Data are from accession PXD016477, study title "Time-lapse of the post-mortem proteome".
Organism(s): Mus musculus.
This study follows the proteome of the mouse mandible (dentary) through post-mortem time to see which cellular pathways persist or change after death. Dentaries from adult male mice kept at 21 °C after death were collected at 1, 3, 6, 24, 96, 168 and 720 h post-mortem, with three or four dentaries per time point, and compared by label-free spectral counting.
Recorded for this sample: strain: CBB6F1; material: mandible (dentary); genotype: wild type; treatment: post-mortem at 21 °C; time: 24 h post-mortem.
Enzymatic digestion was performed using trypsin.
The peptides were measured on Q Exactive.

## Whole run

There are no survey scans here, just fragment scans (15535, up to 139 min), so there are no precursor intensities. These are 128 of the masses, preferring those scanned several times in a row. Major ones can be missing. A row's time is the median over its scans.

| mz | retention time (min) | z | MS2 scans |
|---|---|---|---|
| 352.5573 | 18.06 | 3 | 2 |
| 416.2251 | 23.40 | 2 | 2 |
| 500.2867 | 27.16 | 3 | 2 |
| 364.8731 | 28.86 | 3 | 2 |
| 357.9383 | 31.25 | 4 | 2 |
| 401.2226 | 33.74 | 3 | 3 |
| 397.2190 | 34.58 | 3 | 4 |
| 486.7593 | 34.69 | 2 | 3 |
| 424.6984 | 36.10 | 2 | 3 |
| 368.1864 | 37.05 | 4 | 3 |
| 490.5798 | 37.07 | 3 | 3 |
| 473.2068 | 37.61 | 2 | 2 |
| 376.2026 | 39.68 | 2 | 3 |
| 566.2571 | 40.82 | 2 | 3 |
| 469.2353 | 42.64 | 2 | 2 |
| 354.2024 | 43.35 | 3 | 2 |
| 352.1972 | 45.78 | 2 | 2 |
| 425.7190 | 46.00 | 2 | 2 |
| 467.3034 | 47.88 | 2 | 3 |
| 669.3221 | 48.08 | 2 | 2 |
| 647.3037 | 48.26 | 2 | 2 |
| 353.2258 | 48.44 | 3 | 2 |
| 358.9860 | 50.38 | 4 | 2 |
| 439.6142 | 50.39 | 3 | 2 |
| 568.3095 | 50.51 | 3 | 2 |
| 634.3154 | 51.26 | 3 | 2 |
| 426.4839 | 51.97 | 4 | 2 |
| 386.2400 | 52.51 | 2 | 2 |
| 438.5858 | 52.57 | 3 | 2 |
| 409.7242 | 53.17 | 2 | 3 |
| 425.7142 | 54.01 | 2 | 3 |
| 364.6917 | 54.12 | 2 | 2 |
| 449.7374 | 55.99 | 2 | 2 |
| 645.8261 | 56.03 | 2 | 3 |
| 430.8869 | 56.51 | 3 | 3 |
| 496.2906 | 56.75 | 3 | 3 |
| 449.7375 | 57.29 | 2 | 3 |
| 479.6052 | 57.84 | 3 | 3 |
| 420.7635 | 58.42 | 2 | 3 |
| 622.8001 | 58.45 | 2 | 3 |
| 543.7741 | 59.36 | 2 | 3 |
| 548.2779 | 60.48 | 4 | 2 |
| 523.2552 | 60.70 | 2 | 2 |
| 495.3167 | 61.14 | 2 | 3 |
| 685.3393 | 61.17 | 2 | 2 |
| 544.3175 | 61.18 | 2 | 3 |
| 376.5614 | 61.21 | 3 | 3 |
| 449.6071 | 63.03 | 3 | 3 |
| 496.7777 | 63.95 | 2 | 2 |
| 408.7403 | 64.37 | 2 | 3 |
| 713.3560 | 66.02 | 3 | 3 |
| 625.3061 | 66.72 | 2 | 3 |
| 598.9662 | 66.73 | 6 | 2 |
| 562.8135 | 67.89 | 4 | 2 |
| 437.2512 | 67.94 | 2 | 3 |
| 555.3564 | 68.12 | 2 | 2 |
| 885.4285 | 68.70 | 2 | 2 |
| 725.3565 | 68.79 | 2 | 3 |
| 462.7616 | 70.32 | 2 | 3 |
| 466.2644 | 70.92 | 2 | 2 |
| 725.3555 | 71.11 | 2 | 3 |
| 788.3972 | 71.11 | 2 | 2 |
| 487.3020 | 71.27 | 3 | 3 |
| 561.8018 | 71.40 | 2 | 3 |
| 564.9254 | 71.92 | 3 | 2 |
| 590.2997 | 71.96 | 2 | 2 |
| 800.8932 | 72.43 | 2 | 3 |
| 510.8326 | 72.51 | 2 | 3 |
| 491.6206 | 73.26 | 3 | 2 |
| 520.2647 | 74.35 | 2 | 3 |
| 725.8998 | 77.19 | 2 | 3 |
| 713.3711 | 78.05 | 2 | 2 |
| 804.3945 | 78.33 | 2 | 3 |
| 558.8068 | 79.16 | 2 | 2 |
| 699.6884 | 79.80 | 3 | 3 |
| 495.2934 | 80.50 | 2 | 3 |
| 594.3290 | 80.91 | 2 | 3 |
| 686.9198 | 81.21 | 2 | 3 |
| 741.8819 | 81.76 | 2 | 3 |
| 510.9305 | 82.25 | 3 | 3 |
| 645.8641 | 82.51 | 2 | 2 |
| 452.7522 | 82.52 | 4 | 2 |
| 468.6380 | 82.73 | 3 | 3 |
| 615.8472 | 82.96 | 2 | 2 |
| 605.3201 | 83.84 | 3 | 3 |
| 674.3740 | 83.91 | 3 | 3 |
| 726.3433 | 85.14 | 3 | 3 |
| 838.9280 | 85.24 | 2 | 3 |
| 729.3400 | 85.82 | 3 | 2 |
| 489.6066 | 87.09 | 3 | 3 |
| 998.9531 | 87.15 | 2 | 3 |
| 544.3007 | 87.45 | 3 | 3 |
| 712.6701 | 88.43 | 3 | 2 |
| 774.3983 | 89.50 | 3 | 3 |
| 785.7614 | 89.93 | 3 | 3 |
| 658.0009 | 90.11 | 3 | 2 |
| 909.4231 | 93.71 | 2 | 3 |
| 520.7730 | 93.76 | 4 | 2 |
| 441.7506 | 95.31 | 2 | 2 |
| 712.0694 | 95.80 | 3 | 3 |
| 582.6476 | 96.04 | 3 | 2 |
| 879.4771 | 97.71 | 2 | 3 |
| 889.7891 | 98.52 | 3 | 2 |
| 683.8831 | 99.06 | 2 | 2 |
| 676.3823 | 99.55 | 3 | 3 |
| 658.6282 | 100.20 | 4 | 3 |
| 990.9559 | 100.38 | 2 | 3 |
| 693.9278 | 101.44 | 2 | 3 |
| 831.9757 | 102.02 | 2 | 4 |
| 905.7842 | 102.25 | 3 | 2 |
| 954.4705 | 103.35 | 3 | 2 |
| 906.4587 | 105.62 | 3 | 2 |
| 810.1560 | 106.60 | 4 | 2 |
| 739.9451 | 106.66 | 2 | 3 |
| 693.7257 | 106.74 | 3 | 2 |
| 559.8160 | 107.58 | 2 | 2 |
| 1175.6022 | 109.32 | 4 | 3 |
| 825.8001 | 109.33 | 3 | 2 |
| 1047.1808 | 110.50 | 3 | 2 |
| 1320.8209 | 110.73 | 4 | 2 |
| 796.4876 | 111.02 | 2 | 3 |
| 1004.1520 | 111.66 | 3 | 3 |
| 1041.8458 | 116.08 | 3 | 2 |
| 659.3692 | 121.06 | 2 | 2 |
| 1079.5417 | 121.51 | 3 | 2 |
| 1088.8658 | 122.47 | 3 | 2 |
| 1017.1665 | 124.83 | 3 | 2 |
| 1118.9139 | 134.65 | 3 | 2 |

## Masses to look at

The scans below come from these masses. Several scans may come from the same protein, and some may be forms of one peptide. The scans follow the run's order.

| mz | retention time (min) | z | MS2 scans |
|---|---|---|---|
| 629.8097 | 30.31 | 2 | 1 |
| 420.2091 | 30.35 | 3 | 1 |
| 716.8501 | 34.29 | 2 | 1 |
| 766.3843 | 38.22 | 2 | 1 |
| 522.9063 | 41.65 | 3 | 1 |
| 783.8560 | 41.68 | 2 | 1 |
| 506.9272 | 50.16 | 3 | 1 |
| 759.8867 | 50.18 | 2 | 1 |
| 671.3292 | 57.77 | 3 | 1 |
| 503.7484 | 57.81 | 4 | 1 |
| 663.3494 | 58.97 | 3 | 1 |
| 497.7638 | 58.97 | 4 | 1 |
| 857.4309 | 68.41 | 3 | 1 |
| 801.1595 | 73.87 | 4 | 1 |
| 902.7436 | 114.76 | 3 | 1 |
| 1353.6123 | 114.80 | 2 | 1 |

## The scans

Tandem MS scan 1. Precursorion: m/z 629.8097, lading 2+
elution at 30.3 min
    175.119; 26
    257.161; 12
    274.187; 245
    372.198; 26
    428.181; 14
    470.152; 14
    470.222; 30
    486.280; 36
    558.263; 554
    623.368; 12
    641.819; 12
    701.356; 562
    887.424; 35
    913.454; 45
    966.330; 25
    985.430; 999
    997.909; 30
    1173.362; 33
Likeliest peptide: SAGRADPSQDVR
Confidence in the match: 90%
Not ruled out: none close
Source protein: Collagen alpha-1(VI) chain (Col6a1, Q04857)
Matched peaks:
  175.119 y1
  257.161 y2-NH3
  274.187 y2
  372.198 b4
  558.263 b6
  701.356 y6
  887.424 y8
  985.430 b10

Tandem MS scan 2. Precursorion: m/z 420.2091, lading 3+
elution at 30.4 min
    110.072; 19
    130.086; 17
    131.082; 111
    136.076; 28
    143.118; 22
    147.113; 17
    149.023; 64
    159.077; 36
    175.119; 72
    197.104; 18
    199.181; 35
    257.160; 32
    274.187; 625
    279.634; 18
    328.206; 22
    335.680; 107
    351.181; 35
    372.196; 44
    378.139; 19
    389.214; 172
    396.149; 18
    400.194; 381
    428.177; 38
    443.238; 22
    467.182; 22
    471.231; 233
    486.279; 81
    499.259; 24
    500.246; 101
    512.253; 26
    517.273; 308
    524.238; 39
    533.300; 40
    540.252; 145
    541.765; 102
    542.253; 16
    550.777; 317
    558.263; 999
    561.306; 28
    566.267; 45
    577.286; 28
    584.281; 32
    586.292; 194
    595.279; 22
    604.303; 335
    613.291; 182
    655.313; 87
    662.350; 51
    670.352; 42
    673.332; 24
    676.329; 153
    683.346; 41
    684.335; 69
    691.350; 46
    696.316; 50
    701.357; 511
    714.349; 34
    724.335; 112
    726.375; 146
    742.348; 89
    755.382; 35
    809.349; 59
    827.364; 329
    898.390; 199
The same neutral mass as scan 1, at another charge and at about the same time. Recurring here: scan 1's b4, b6, y1, y2 and y6.
Likeliest peptide: SAGRADPSQDVR
Confidence in the match: 99%
Not ruled out: none close
Source protein: Collagen alpha-1(VI) chain (Col6a1, Q04857)
Matched peaks:
  131.082 a2
  159.077 b2
  175.119 y1
  257.160 y2-NH3
  274.187 y2
  279.634 b6^2+
  351.181 y6^2+
  372.196 b4
  389.214 y3
  400.194 int(GRAD)
  428.177 int(DPSQ)
  443.238 b5
  499.259 y4-H2O
  500.246 y4-NH3
  517.273 y4
  540.252 b6-H2O
  541.765 y10-H2O^2+
  550.777 y10^2+
  558.263 b6
  577.286 y11-H2O^2+
  586.292 y11^2+
  604.303 y5
  655.313 b7
  683.346 y6-H2O
  684.335 y6-NH3
  701.357 y6
  714.349 a8
  724.335 b8-H2O
  742.348 b8

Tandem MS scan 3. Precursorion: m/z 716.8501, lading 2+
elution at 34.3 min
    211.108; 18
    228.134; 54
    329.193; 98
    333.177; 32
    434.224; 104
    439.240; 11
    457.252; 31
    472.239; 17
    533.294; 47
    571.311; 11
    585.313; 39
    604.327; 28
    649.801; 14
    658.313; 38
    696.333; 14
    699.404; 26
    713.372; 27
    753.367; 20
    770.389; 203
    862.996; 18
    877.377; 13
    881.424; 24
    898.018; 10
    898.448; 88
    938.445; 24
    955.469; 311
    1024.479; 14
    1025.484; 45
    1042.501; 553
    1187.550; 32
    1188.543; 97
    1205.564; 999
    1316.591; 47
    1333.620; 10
Likeliest peptide: VQYSGQGQQQPGR
Confidence in the match: 99%
Not ruled out: none close
Source protein: Collagen alpha-1(VI) chain (Col6a1, Q04857)
Matched peaks:
  211.108 b2-NH3
  228.134 b2
  329.193 y3
  439.240 y4-H2O
  457.252 y4
  585.313 y5
  658.313 y12-H2O^2+
  713.372 y6
  753.367 y7-NH3
  770.389 y7
  881.424 y8-NH3
  898.448 y8
  938.445 y9-NH3
  955.469 y9
  1025.484 y10-NH3
  1042.501 y10
  1187.550 y11-H2O
  1188.543 y11-NH3
  1205.564 y11
  1316.591 y12-NH3
  1333.620 y12

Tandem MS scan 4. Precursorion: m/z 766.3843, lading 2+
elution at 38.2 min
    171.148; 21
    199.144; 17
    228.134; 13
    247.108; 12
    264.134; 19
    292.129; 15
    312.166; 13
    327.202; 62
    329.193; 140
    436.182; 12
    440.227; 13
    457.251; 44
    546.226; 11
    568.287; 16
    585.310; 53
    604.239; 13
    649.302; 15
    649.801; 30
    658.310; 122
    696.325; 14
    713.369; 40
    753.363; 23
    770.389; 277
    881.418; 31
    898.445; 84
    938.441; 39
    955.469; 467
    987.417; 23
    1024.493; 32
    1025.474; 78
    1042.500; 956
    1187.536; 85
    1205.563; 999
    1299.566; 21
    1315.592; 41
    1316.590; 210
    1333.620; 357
Compared with scan 3, the neutral mass is about 99.07 Da heavier. Shared peaks include scan 3's y5, y6, y7, y8, y9, y10, y11 and y12. Shifted by that mass: scan 3's b2 to 327.202 (b3 here).
Likeliest peptide: VVQYSGQGQQQPGR
Confidence in the match: 99%
Not ruled out: none close
Source protein: Collagen alpha-1(VI) chain (Col6a1, Q04857)
Matched peaks:
  171.148 a2
  199.144 b2
  228.134 int(VQ)
  264.134 int(QY-CO)
  292.129 int(QY)
  312.166 y3-NH3
  327.202 b3
  329.193 y3
  436.182 int(QYSG)
  440.227 y4-NH3
  457.251 y4
  568.287 y5-NH3
  585.310 y5
  658.310 y12-H2O^2+
  713.369 y6
  753.363 y7-NH3
  770.389 y7
  881.418 y8-NH3
  898.445 y8
  938.441 y9-NH3
  955.469 y9
  1024.493 y10-H2O
  1025.474 y10-NH3
  1042.500 y10
  1205.563 y11
  1316.590 y12-NH3
  1333.620 y12

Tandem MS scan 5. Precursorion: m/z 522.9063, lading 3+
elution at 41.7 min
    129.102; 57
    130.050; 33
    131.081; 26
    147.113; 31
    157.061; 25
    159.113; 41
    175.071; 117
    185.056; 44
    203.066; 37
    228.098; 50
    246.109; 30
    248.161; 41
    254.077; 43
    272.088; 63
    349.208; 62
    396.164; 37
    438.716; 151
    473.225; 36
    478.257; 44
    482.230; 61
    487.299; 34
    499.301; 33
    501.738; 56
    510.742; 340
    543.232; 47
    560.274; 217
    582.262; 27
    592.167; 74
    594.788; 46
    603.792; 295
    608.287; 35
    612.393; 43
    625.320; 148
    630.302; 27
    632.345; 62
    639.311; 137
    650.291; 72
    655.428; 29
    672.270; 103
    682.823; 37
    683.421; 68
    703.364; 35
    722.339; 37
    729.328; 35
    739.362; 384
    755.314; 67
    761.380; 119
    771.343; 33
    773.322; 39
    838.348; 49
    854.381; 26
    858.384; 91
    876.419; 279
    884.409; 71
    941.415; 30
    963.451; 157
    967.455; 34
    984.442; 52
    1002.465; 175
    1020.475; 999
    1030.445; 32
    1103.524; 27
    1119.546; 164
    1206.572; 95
Likeliest peptide: DSSASVGSHNFETTK
Confidence in the match: 99%
Not ruled out: none close
Source protein: Collagen alpha-1(VI) chain (Col6a1, Q04857)
Matched peaks:
  129.102 y1-H2O
  147.113 y1
  175.071 a2
  185.056 b2-H2O
  203.066 b2
  228.098 int(SSA-H2O)
  246.109 int(SSA)
  248.161 y2
  272.088 b3-H2O
  349.208 y3
  396.164 int(GSHN)
  438.716 y7^2+
  473.225 y8-H2O^2+
  478.257 y4
  482.230 y8^2+
  501.738 y9-H2O^2+
  510.742 y9^2+
  560.274 y10^2+
  594.788 y11-H2O^2+
  603.792 y11^2+
  608.287 y5-NH3
  625.320 y5
  630.302 y12-H2O^2+
  639.311 y12^2+
  682.823 y13^2+
  722.339 y6-NH3
  739.362 y6
  876.419 y7
  963.451 y8
  1002.465 y9-H2O
  1020.475 y9
  1119.546 y10
  1206.572 y11

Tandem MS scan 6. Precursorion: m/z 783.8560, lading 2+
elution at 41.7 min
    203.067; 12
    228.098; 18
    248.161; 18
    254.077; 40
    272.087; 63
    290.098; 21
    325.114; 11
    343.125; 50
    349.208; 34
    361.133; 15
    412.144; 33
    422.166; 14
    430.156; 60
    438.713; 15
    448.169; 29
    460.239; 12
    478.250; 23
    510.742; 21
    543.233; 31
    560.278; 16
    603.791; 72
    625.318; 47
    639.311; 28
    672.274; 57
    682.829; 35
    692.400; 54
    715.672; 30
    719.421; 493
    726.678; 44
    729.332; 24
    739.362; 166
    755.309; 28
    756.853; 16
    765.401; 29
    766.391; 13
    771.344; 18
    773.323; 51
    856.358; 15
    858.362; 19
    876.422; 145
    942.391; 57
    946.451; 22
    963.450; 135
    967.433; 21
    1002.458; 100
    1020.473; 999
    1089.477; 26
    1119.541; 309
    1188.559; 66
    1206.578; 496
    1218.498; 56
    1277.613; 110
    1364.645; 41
The same neutral mass as scan 5, at another charge and at about the same time. Shared peaks include that scan's y9, y9^2+, y10, y10^2+, y11, y11^2+, y12^2+ and y13^2+.
Likeliest peptide: DSSASVGSHNFETTK
Confidence in the match: 99%
Not ruled out: none close
Source protein: Collagen alpha-1(VI) chain (Col6a1, Q04857)
Matched peaks:
  203.067 b2
  248.161 y2
  272.087 b3-H2O
  290.098 b3
  343.125 b4-H2O
  349.208 y3
  361.133 b4
  430.156 b5-H2O
  438.713 y7^2+
  448.169 b5
  460.239 y4-H2O
  478.250 y4
  510.742 y9^2+
  560.278 y10^2+
  603.791 y11^2+
  625.318 y5
  639.311 y12^2+
  682.829 y13^2+
  739.362 y6
  876.422 y7
  942.391 b10
  963.450 y8
  1002.458 y9-H2O
  1020.473 y9
  1119.541 y10
  1188.559 y11-H2O
  1206.578 y11
  1218.498 b12
  1277.613 y12
  1364.645 y13

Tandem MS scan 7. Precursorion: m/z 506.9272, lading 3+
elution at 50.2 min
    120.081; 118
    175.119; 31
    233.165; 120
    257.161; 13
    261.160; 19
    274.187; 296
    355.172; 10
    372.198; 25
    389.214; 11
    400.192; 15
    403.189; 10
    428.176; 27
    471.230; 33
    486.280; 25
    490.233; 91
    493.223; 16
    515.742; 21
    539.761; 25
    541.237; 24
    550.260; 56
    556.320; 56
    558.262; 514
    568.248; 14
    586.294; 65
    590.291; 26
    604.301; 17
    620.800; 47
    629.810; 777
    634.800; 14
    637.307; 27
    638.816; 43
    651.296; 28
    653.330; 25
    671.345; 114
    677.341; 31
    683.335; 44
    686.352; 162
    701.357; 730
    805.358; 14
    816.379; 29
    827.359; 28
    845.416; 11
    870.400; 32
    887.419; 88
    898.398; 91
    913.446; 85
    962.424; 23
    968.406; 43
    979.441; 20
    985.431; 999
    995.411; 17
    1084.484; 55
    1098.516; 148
Relative to scan 2, this peptide measures about 260.15 Da heavier. Recurring here: that scan's y1, y2, y3, y5, y6 and y11^2+.
Likeliest peptide: FLSAGRADPSQDVR
Confidence in the match: 99%
Not ruled out: none close
Source protein: Collagen alpha-1(VI) chain (Col6a1, Q04857)
Matched peaks:
  120.081 F immonium
  175.119 y1
  233.165 a2
  257.161 y2-NH3
  261.160 b2
  274.187 y2
  372.198 int(SAGR)
  389.214 y3
  400.192 int(GRAD)
  428.176 int(DPSQ)
  586.294 y11^2+
  604.301 y5
  620.800 y12-H2O^2+
  629.810 y12^2+
  677.341 y13-H2O^2+
  686.352 y13^2+
  701.357 y6
  816.379 y7
  870.400 y8-NH3
  887.419 y8

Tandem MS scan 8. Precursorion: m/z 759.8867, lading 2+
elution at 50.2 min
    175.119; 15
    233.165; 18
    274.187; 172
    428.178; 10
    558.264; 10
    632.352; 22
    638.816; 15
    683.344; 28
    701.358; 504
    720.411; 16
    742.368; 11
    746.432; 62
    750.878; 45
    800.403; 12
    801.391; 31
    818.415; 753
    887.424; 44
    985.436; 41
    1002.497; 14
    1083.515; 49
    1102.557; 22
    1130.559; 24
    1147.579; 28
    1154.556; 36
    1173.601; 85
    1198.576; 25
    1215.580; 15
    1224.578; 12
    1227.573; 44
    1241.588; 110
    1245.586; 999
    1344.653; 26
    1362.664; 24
Same neutral mass as scan 7, in a different charge state and at about the same time. Recurring here: that scan's y1, y2, y6 and y8.
Likeliest peptide: FLSAGRADPSQDVR
Confidence in the match: 90%
Not ruled out: none close
Source protein: Collagen alpha-1(VI) chain (Col6a1, Q04857)
Matched peaks:
  175.119 y1
  233.165 a2
  274.187 y2
  428.178 int(DPSQ)
  632.352 b6
  683.344 y6-H2O
  701.358 y6
  750.878 precursor-H2O^2+
  800.403 b8-H2O
  801.391 b8-NH3
  818.415 b8
  887.424 y8
  1002.497 b10
  1083.515 y10-NH3
  1102.557 a11
  1130.559 b11
  1154.556 y11-NH3
  1227.573 b12-H2O
  1241.588 y12-NH3
  1245.586 b12
  1344.653 b13

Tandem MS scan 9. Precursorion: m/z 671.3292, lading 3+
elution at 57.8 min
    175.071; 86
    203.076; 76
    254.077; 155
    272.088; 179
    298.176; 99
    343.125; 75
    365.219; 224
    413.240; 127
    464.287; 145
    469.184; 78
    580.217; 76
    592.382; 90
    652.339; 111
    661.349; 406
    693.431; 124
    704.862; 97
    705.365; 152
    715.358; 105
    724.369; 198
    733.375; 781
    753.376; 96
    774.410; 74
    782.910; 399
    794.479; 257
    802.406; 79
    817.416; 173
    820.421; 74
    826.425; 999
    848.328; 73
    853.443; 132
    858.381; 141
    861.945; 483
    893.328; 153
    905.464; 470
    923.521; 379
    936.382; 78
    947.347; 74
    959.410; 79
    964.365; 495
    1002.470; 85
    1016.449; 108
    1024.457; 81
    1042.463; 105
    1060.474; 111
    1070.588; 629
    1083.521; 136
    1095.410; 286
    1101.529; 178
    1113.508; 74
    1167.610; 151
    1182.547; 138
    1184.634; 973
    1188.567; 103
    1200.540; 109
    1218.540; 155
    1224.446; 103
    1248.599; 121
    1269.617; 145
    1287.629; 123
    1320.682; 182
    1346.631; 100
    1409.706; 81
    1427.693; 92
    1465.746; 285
Compared with scan 6, this peptide measures about 445.27 Da heavier. Shifted by that mass: scan 6's y2 to 693.431 (y6 here), y3 to 794.479 (y7 here), y4 to 923.521 (y8 here), y5 to 1070.588 (y9 here), y6 to 1184.634 (y10 here).
Likeliest peptide: DSSASVGSHNFETTKVFAK
Confidence in the match: 99%
Not ruled out: none close
Source protein: Collagen alpha-1(VI) chain (Col6a1, Q04857)
Matched peaks:
  175.071 a2
  272.088 b3-H2O
  343.125 b4-H2O
  365.219 y3
  464.287 y4
  592.382 y5
  652.339 y11-H2O^2+
  661.349 y11^2+
  693.431 y6
  704.862 y12^2+
  705.365 y12^2+ isotope
  724.369 y13-H2O^2+
  733.375 y13^2+
  782.910 y14^2+
  794.479 y7
  817.416 y15-H2O^2+
  826.425 y15^2+
  861.945 y16^2+
  905.464 y17^2+
  923.521 y8
  1070.588 y9
  1167.610 y10-NH3
  1184.634 y10
  1465.746 y13

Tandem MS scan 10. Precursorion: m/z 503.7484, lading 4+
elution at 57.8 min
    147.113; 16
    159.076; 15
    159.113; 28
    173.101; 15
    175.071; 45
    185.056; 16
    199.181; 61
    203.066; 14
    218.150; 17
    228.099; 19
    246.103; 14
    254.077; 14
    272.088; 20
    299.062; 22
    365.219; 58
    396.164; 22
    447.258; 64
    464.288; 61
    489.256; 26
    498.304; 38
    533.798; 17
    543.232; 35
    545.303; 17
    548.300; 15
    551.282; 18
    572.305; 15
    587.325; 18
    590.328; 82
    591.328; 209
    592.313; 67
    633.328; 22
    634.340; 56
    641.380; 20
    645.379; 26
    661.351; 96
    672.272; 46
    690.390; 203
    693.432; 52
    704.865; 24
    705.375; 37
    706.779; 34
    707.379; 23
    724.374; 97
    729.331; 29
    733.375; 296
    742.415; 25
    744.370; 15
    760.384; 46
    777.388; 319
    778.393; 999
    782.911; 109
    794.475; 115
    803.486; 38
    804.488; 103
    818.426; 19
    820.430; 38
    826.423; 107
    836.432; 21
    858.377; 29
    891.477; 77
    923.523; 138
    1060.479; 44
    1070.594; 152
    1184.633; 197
The same neutral mass as scan 9, at another charge and at about the same time. Recurring here: that scan's y8, y9, y10, y11^2+, y12^2+, y13^2+, y14^2+ and y15^2+.
Likeliest peptide: DSSASVGSHNFETTKVFAK
Confidence in the match: 99%
Not ruled out: none close
Source protein: Collagen alpha-1(VI) chain (Col6a1, Q04857)
Matched peaks:
  147.113 y1
  175.071 a2
  185.056 b2-H2O
  203.066 b2
  218.150 y2
  272.088 b3-H2O
  365.219 y3
  396.164 int(GSHN)
  447.258 y4-NH3
  464.288 y4
  489.256 y13^3+
  551.282 y15^3+
  661.351 y11^2+
  693.432 y6
  704.865 y12^2+
  724.374 y13-H2O^2+
  733.375 y13^2+
  782.911 y14^2+
  794.475 y7
  826.423 y15^2+
  923.523 y8
  1070.594 y9
  1184.633 y10

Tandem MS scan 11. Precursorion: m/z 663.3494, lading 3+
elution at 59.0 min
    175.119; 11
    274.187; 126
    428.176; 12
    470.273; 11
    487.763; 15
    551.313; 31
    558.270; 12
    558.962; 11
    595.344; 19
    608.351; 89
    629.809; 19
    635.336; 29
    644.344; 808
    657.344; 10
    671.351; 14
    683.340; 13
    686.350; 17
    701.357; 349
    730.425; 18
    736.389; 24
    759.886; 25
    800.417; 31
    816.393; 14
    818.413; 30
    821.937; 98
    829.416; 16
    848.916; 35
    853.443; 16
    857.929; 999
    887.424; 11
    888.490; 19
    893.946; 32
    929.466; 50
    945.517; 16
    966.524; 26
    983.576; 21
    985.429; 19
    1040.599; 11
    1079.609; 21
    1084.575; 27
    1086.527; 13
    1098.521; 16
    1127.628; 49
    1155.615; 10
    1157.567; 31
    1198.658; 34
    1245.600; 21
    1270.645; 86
Compared with scan 7, this peptide measures about 469.27 Da heavier. The peaks in common include scan 7's y1, y2, y6, y7, y8, y12^2+ and y13^2+. Moved by the same mass: that scan's b2 to 730.425 (b6 here).
Likeliest peptide: LAERFLSAGRADPSQDVR
Confidence in the match: 99%
Not ruled out: none close
Source protein: Collagen alpha-1(VI) chain (Col6a1, Q04857)
Matched peaks:
  175.119 y1
  274.187 y2
  428.176 int(DPSQ)
  470.273 b4
  551.313 b10^2+
  558.962 y15^3+
  629.809 y12^2+
  635.336 b12-H2O^2+
  644.344 b12^2+
  657.344 precursor-H2O^3+
  686.350 y13^2+
  701.357 y6
  730.425 b6
  736.389 b14^2+
  759.886 y14^2+
  800.417 b15^2+
  816.393 y7
  857.929 b16^2+
  887.424 y8
  888.490 b8
  893.946 y16-NH3^2+
  929.466 y17-NH3^2+
  945.517 b9
  1270.645 b12-NH3

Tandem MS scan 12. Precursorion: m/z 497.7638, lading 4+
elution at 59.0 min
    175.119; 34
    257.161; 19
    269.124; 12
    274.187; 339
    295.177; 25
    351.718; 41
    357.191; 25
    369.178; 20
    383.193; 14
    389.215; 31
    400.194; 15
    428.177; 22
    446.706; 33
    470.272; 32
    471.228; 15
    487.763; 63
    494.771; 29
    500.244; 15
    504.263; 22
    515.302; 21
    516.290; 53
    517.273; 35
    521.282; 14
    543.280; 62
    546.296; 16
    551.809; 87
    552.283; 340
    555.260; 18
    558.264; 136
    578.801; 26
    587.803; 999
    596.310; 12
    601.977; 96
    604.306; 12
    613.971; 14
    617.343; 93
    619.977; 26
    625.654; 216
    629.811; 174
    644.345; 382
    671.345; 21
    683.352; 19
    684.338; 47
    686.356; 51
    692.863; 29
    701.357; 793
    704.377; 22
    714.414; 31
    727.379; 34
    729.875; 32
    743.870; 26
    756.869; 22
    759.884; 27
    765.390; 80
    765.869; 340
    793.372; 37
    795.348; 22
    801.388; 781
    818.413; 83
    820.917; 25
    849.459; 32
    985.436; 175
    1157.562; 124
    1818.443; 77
Same neutral mass as scan 11, in a different charge state and at about the same time. Shared peaks include scan 11's b4, b12^2+, y1, y2, y6, y12^2+, y13^2+ and y14^2+.
Likeliest peptide: LAERFLSAGRADPSQDVR
Confidence in the match: 99%
Not ruled out: none close
Source protein: Collagen alpha-1(VI) chain (Col6a1, Q04857)
Matched peaks:
  175.119 y1
  257.161 y2-NH3
  274.187 y2
  357.191 int(AER)
  389.215 y3
  400.194 int(GRAD)
  428.177 int(DPSQ)
  470.272 b4
  500.244 y4-NH3
  517.273 y4
  601.977 y16^3+
  604.306 y5
  617.343 b5
  625.654 y17^3+
  629.811 y12^2+
  644.345 b12^2+
  683.352 y6-H2O
  684.338 y6-NH3
  686.356 y13^2+
  701.357 y6
  727.379 b14-H2O^2+
  759.884 y14^2+

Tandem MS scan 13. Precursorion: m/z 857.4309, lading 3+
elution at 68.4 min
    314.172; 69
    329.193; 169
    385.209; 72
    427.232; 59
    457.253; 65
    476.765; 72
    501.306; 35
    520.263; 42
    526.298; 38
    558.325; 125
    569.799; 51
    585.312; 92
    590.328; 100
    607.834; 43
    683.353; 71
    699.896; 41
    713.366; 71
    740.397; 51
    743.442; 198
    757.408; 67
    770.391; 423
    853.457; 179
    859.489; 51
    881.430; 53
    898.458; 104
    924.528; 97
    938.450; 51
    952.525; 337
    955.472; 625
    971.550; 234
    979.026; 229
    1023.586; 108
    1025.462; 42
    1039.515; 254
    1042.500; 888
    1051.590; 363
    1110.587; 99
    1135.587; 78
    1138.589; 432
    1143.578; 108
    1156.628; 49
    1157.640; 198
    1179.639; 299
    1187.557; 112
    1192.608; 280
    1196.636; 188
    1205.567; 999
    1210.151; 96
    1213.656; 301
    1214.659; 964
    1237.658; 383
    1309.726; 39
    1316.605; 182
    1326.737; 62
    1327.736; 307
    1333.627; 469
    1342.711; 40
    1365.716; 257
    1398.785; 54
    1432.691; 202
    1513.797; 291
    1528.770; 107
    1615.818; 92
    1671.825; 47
Relative to scan 4, this peptide measures about 1038.52 Da heavier. Shared peaks include that scan's y5, y6, y7, y8, y9, y10, y11 and y12. Moved by the same mass: that scan's b2 to 1237.658 (b12 here), b3 to 1365.716 (b13 here).
Likeliest peptide: ADPSQDVRVAVVQYSGQGQQQPGR
Confidence in the match: 99%
Not ruled out: none close
Source protein: Collagen alpha-1(VI) chain (Col6a1, Q04857)
Matched peaks:
  329.193 y3
  457.253 y4
  520.263 b10^2+
  569.799 b11^2+
  585.312 y5
  683.353 b13^2+
  713.366 y6
  770.391 y7
  881.430 y8-NH3
  898.458 y8
  938.450 y9-NH3
  955.472 y9
  979.026 y18^2+
  1039.515 b10
  1042.500 y10
  1110.587 a11
  1138.589 b11
  1187.557 y11-H2O
  1192.608 y22^2+
  1205.567 y11
  1237.658 b12
  1316.605 y12-NH3
  1333.627 y12
  1365.716 b13
  1432.691 y13
  1528.770 b14
  1615.818 b15

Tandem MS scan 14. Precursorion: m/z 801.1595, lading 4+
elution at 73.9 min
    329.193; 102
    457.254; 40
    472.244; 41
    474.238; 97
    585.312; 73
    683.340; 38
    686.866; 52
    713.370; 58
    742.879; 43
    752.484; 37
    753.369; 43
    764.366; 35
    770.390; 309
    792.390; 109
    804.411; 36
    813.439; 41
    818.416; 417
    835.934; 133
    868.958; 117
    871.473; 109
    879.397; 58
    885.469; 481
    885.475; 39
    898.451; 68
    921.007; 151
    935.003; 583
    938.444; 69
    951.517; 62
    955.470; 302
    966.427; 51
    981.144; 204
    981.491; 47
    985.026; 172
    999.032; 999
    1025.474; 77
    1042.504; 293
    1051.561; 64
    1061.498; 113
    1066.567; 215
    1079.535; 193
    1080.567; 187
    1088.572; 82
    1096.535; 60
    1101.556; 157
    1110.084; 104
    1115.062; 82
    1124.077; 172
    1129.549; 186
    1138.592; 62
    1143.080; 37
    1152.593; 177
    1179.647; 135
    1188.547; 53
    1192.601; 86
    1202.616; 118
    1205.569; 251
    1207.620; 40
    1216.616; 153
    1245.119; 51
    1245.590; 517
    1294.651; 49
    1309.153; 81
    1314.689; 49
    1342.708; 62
Compared with scan 13, this peptide measures about 631.34 Da heavier. Shared peaks include scan 13's y5, y6, y7, y8, y9, y10, y11 and y22^2+. Shifted by that mass, divided by the ion's charge: that scan's b10^2+ to 835.934 (b16^2+ here), b11^2+ to 885.469 (b17^2+ here), b13^2+ to 999.032 (b19^2+ here).
Likeliest peptide: FLSAGRADPSQDVRVAVVQYSGQGQQQPGR
Confidence in the match: 99%
Not ruled out: none close
Source protein: Collagen alpha-1(VI) chain (Col6a1, Q04857)
Matched peaks:
  329.193 y3
  457.254 y4
  585.312 y5
  713.370 y6
  753.369 y7-NH3
  770.390 y7
  818.416 b8
  835.934 b16^2+
  885.469 b17^2+
  898.451 y8
  935.003 b18^2+
  938.444 y9-NH3
  955.470 y9
  999.032 b19^2+
  1025.474 y10-NH3
  1042.504 y10
  1080.567 b20^2+
  1115.062 b21-H2O^2+
  1124.077 b21^2+
  1152.593 b22^2+
  1188.547 y11-NH3
  1192.601 y22^2+
  1205.569 y11
  1207.620 b23-H2O^2+
  1216.616 b23^2+
  1245.119 b24^2+
  1245.590 b12
  1309.153 b25^2+

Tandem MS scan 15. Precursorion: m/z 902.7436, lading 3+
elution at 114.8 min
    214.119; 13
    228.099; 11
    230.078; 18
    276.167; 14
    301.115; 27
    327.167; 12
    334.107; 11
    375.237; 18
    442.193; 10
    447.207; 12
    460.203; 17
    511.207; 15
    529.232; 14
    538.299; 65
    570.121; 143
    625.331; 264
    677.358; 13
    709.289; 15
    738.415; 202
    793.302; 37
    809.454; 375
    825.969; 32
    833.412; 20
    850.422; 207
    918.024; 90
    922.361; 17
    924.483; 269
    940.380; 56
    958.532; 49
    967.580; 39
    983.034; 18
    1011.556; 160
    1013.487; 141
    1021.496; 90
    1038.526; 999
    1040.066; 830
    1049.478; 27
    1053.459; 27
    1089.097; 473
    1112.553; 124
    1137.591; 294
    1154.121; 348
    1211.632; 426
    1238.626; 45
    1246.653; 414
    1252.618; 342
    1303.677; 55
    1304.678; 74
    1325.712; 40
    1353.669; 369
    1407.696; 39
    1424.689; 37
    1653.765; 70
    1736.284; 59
Likeliest peptide: ASSVDSMDFINDATDVNDALSYVTR
Confidence in the match: 99%
Not ruled out: none close
Source protein: Collagen alpha-1(VI) chain (Col6a1, Q04857)
Matched peaks:
  214.119 int(VN)
  228.099 b3-H2O
  230.078 int(ND)
  276.167 y2
  301.115 int(NDA)
  327.167 b4-H2O
  334.107 int(DSM)
  375.237 y3
  442.193 b5-H2O
  460.203 b5
  529.232 b6-H2O
  538.299 y4
  625.331 y5
  738.415 y6
  793.302 b8
  809.454 y7
  922.361 b9-H2O
  924.483 y8
  940.380 b9
  1021.496 y9-NH3
  1038.526 y9
  1053.459 b10
  1137.591 y10
  1252.618 y11
  1353.669 y12
  1424.689 y13
  1653.765 y15

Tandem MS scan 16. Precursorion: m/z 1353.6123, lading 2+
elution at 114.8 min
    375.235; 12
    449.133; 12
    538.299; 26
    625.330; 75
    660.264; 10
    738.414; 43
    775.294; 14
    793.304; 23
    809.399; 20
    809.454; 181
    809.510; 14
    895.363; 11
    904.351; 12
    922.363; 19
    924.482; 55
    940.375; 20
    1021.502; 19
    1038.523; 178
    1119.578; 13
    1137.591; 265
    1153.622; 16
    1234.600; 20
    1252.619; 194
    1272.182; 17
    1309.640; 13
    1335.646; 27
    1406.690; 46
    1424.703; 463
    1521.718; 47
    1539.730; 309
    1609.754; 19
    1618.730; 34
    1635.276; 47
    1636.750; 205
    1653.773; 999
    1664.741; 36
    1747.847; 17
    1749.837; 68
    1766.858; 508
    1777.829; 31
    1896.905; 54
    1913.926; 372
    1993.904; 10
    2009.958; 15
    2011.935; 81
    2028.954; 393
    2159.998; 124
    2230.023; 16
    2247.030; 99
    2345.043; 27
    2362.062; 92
The same neutral mass as scan 15, in a different charge state and at about the same time. The peaks in common include scan 15's y6, y7, y8, y9, y10, y11, y13 and y15.
Likeliest peptide: ASSVDSMDFINDATDVNDALSYVTR
Confidence in the match: 99%
Not ruled out: none close
Source protein: Collagen alpha-1(VI) chain (Col6a1, Q04857)
Matched peaks:
  375.235 y3
  449.133 int(DSMD)
  538.299 y4
  625.330 y5
  660.264 b7-H2O
  738.414 y6
  775.294 b8-H2O
  793.304 b8
  809.454 y7
  922.363 b9-H2O
  924.482 y8
  940.375 b9
  1021.502 y9-NH3
  1038.523 y9
  1119.578 y10-H2O
  1137.591 y10
  1234.600 y11-H2O
  1252.619 y11
  1335.646 y12-H2O
  1406.690 y13-H2O
  1424.703 y13
  1521.718 y14-H2O
  1539.730 y14
  1636.750 y15-NH3
  1653.773 y15
  1749.837 y16-NH3
  1766.858 y16
  1896.905 y17-NH3
  1913.926 y17
  2011.935 y18-NH3
  2028.954 y18
  2159.998 y19
  2247.030 y20
  2345.043 y21-NH3
  2362.062 y21

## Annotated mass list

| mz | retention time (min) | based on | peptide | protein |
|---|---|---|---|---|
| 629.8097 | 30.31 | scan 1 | SAGRADPSQDVR | Col6a1 |
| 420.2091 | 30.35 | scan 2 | SAGRADPSQDVR | Col6a1 |
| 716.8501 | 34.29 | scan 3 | VQYSGQGQQQPGR | Col6a1 |
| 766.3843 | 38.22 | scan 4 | VVQYSGQGQQQPGR | Col6a1 |
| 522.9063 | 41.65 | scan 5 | DSSASVGSHNFETTK | Col6a1 |
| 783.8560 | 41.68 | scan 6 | DSSASVGSHNFETTK | Col6a1 |
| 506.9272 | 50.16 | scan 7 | FLSAGRADPSQDVR | Col6a1 |
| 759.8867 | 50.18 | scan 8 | FLSAGRADPSQDVR | Col6a1 |
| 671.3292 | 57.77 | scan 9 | DSSASVGSHNFETTKVFAK | Col6a1 |
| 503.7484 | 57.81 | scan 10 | DSSASVGSHNFETTKVFAK | Col6a1 |
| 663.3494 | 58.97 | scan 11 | LAERFLSAGRADPSQDVR | Col6a1 |
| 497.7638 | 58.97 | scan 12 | LAERFLSAGRADPSQDVR | Col6a1 |
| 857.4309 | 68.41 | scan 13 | ADPSQDVRVAVVQYSGQGQQQPGR | Col6a1 |
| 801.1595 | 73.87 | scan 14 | FLSAGRADPSQDVRVAVVQYSGQGQQQPGR | Col6a1 |
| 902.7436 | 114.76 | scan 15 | ASSVDSMDFINDATDVNDALSYVTR | Col6a1 |
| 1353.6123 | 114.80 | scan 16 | ASSVDSMDFINDATDVNDALSYVTR | Col6a1 |

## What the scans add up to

- Scans 1, 2, 3, 4, 5, 6, 7, 8, 9, 10, 11, 12, 13, 14, 15 and 16: 10 peptides of Collagen alpha-1(VI) chain (Col6a1, Q04857). These scans cover residues 832-850, 852-885 and 898-922 of its 1025 residues.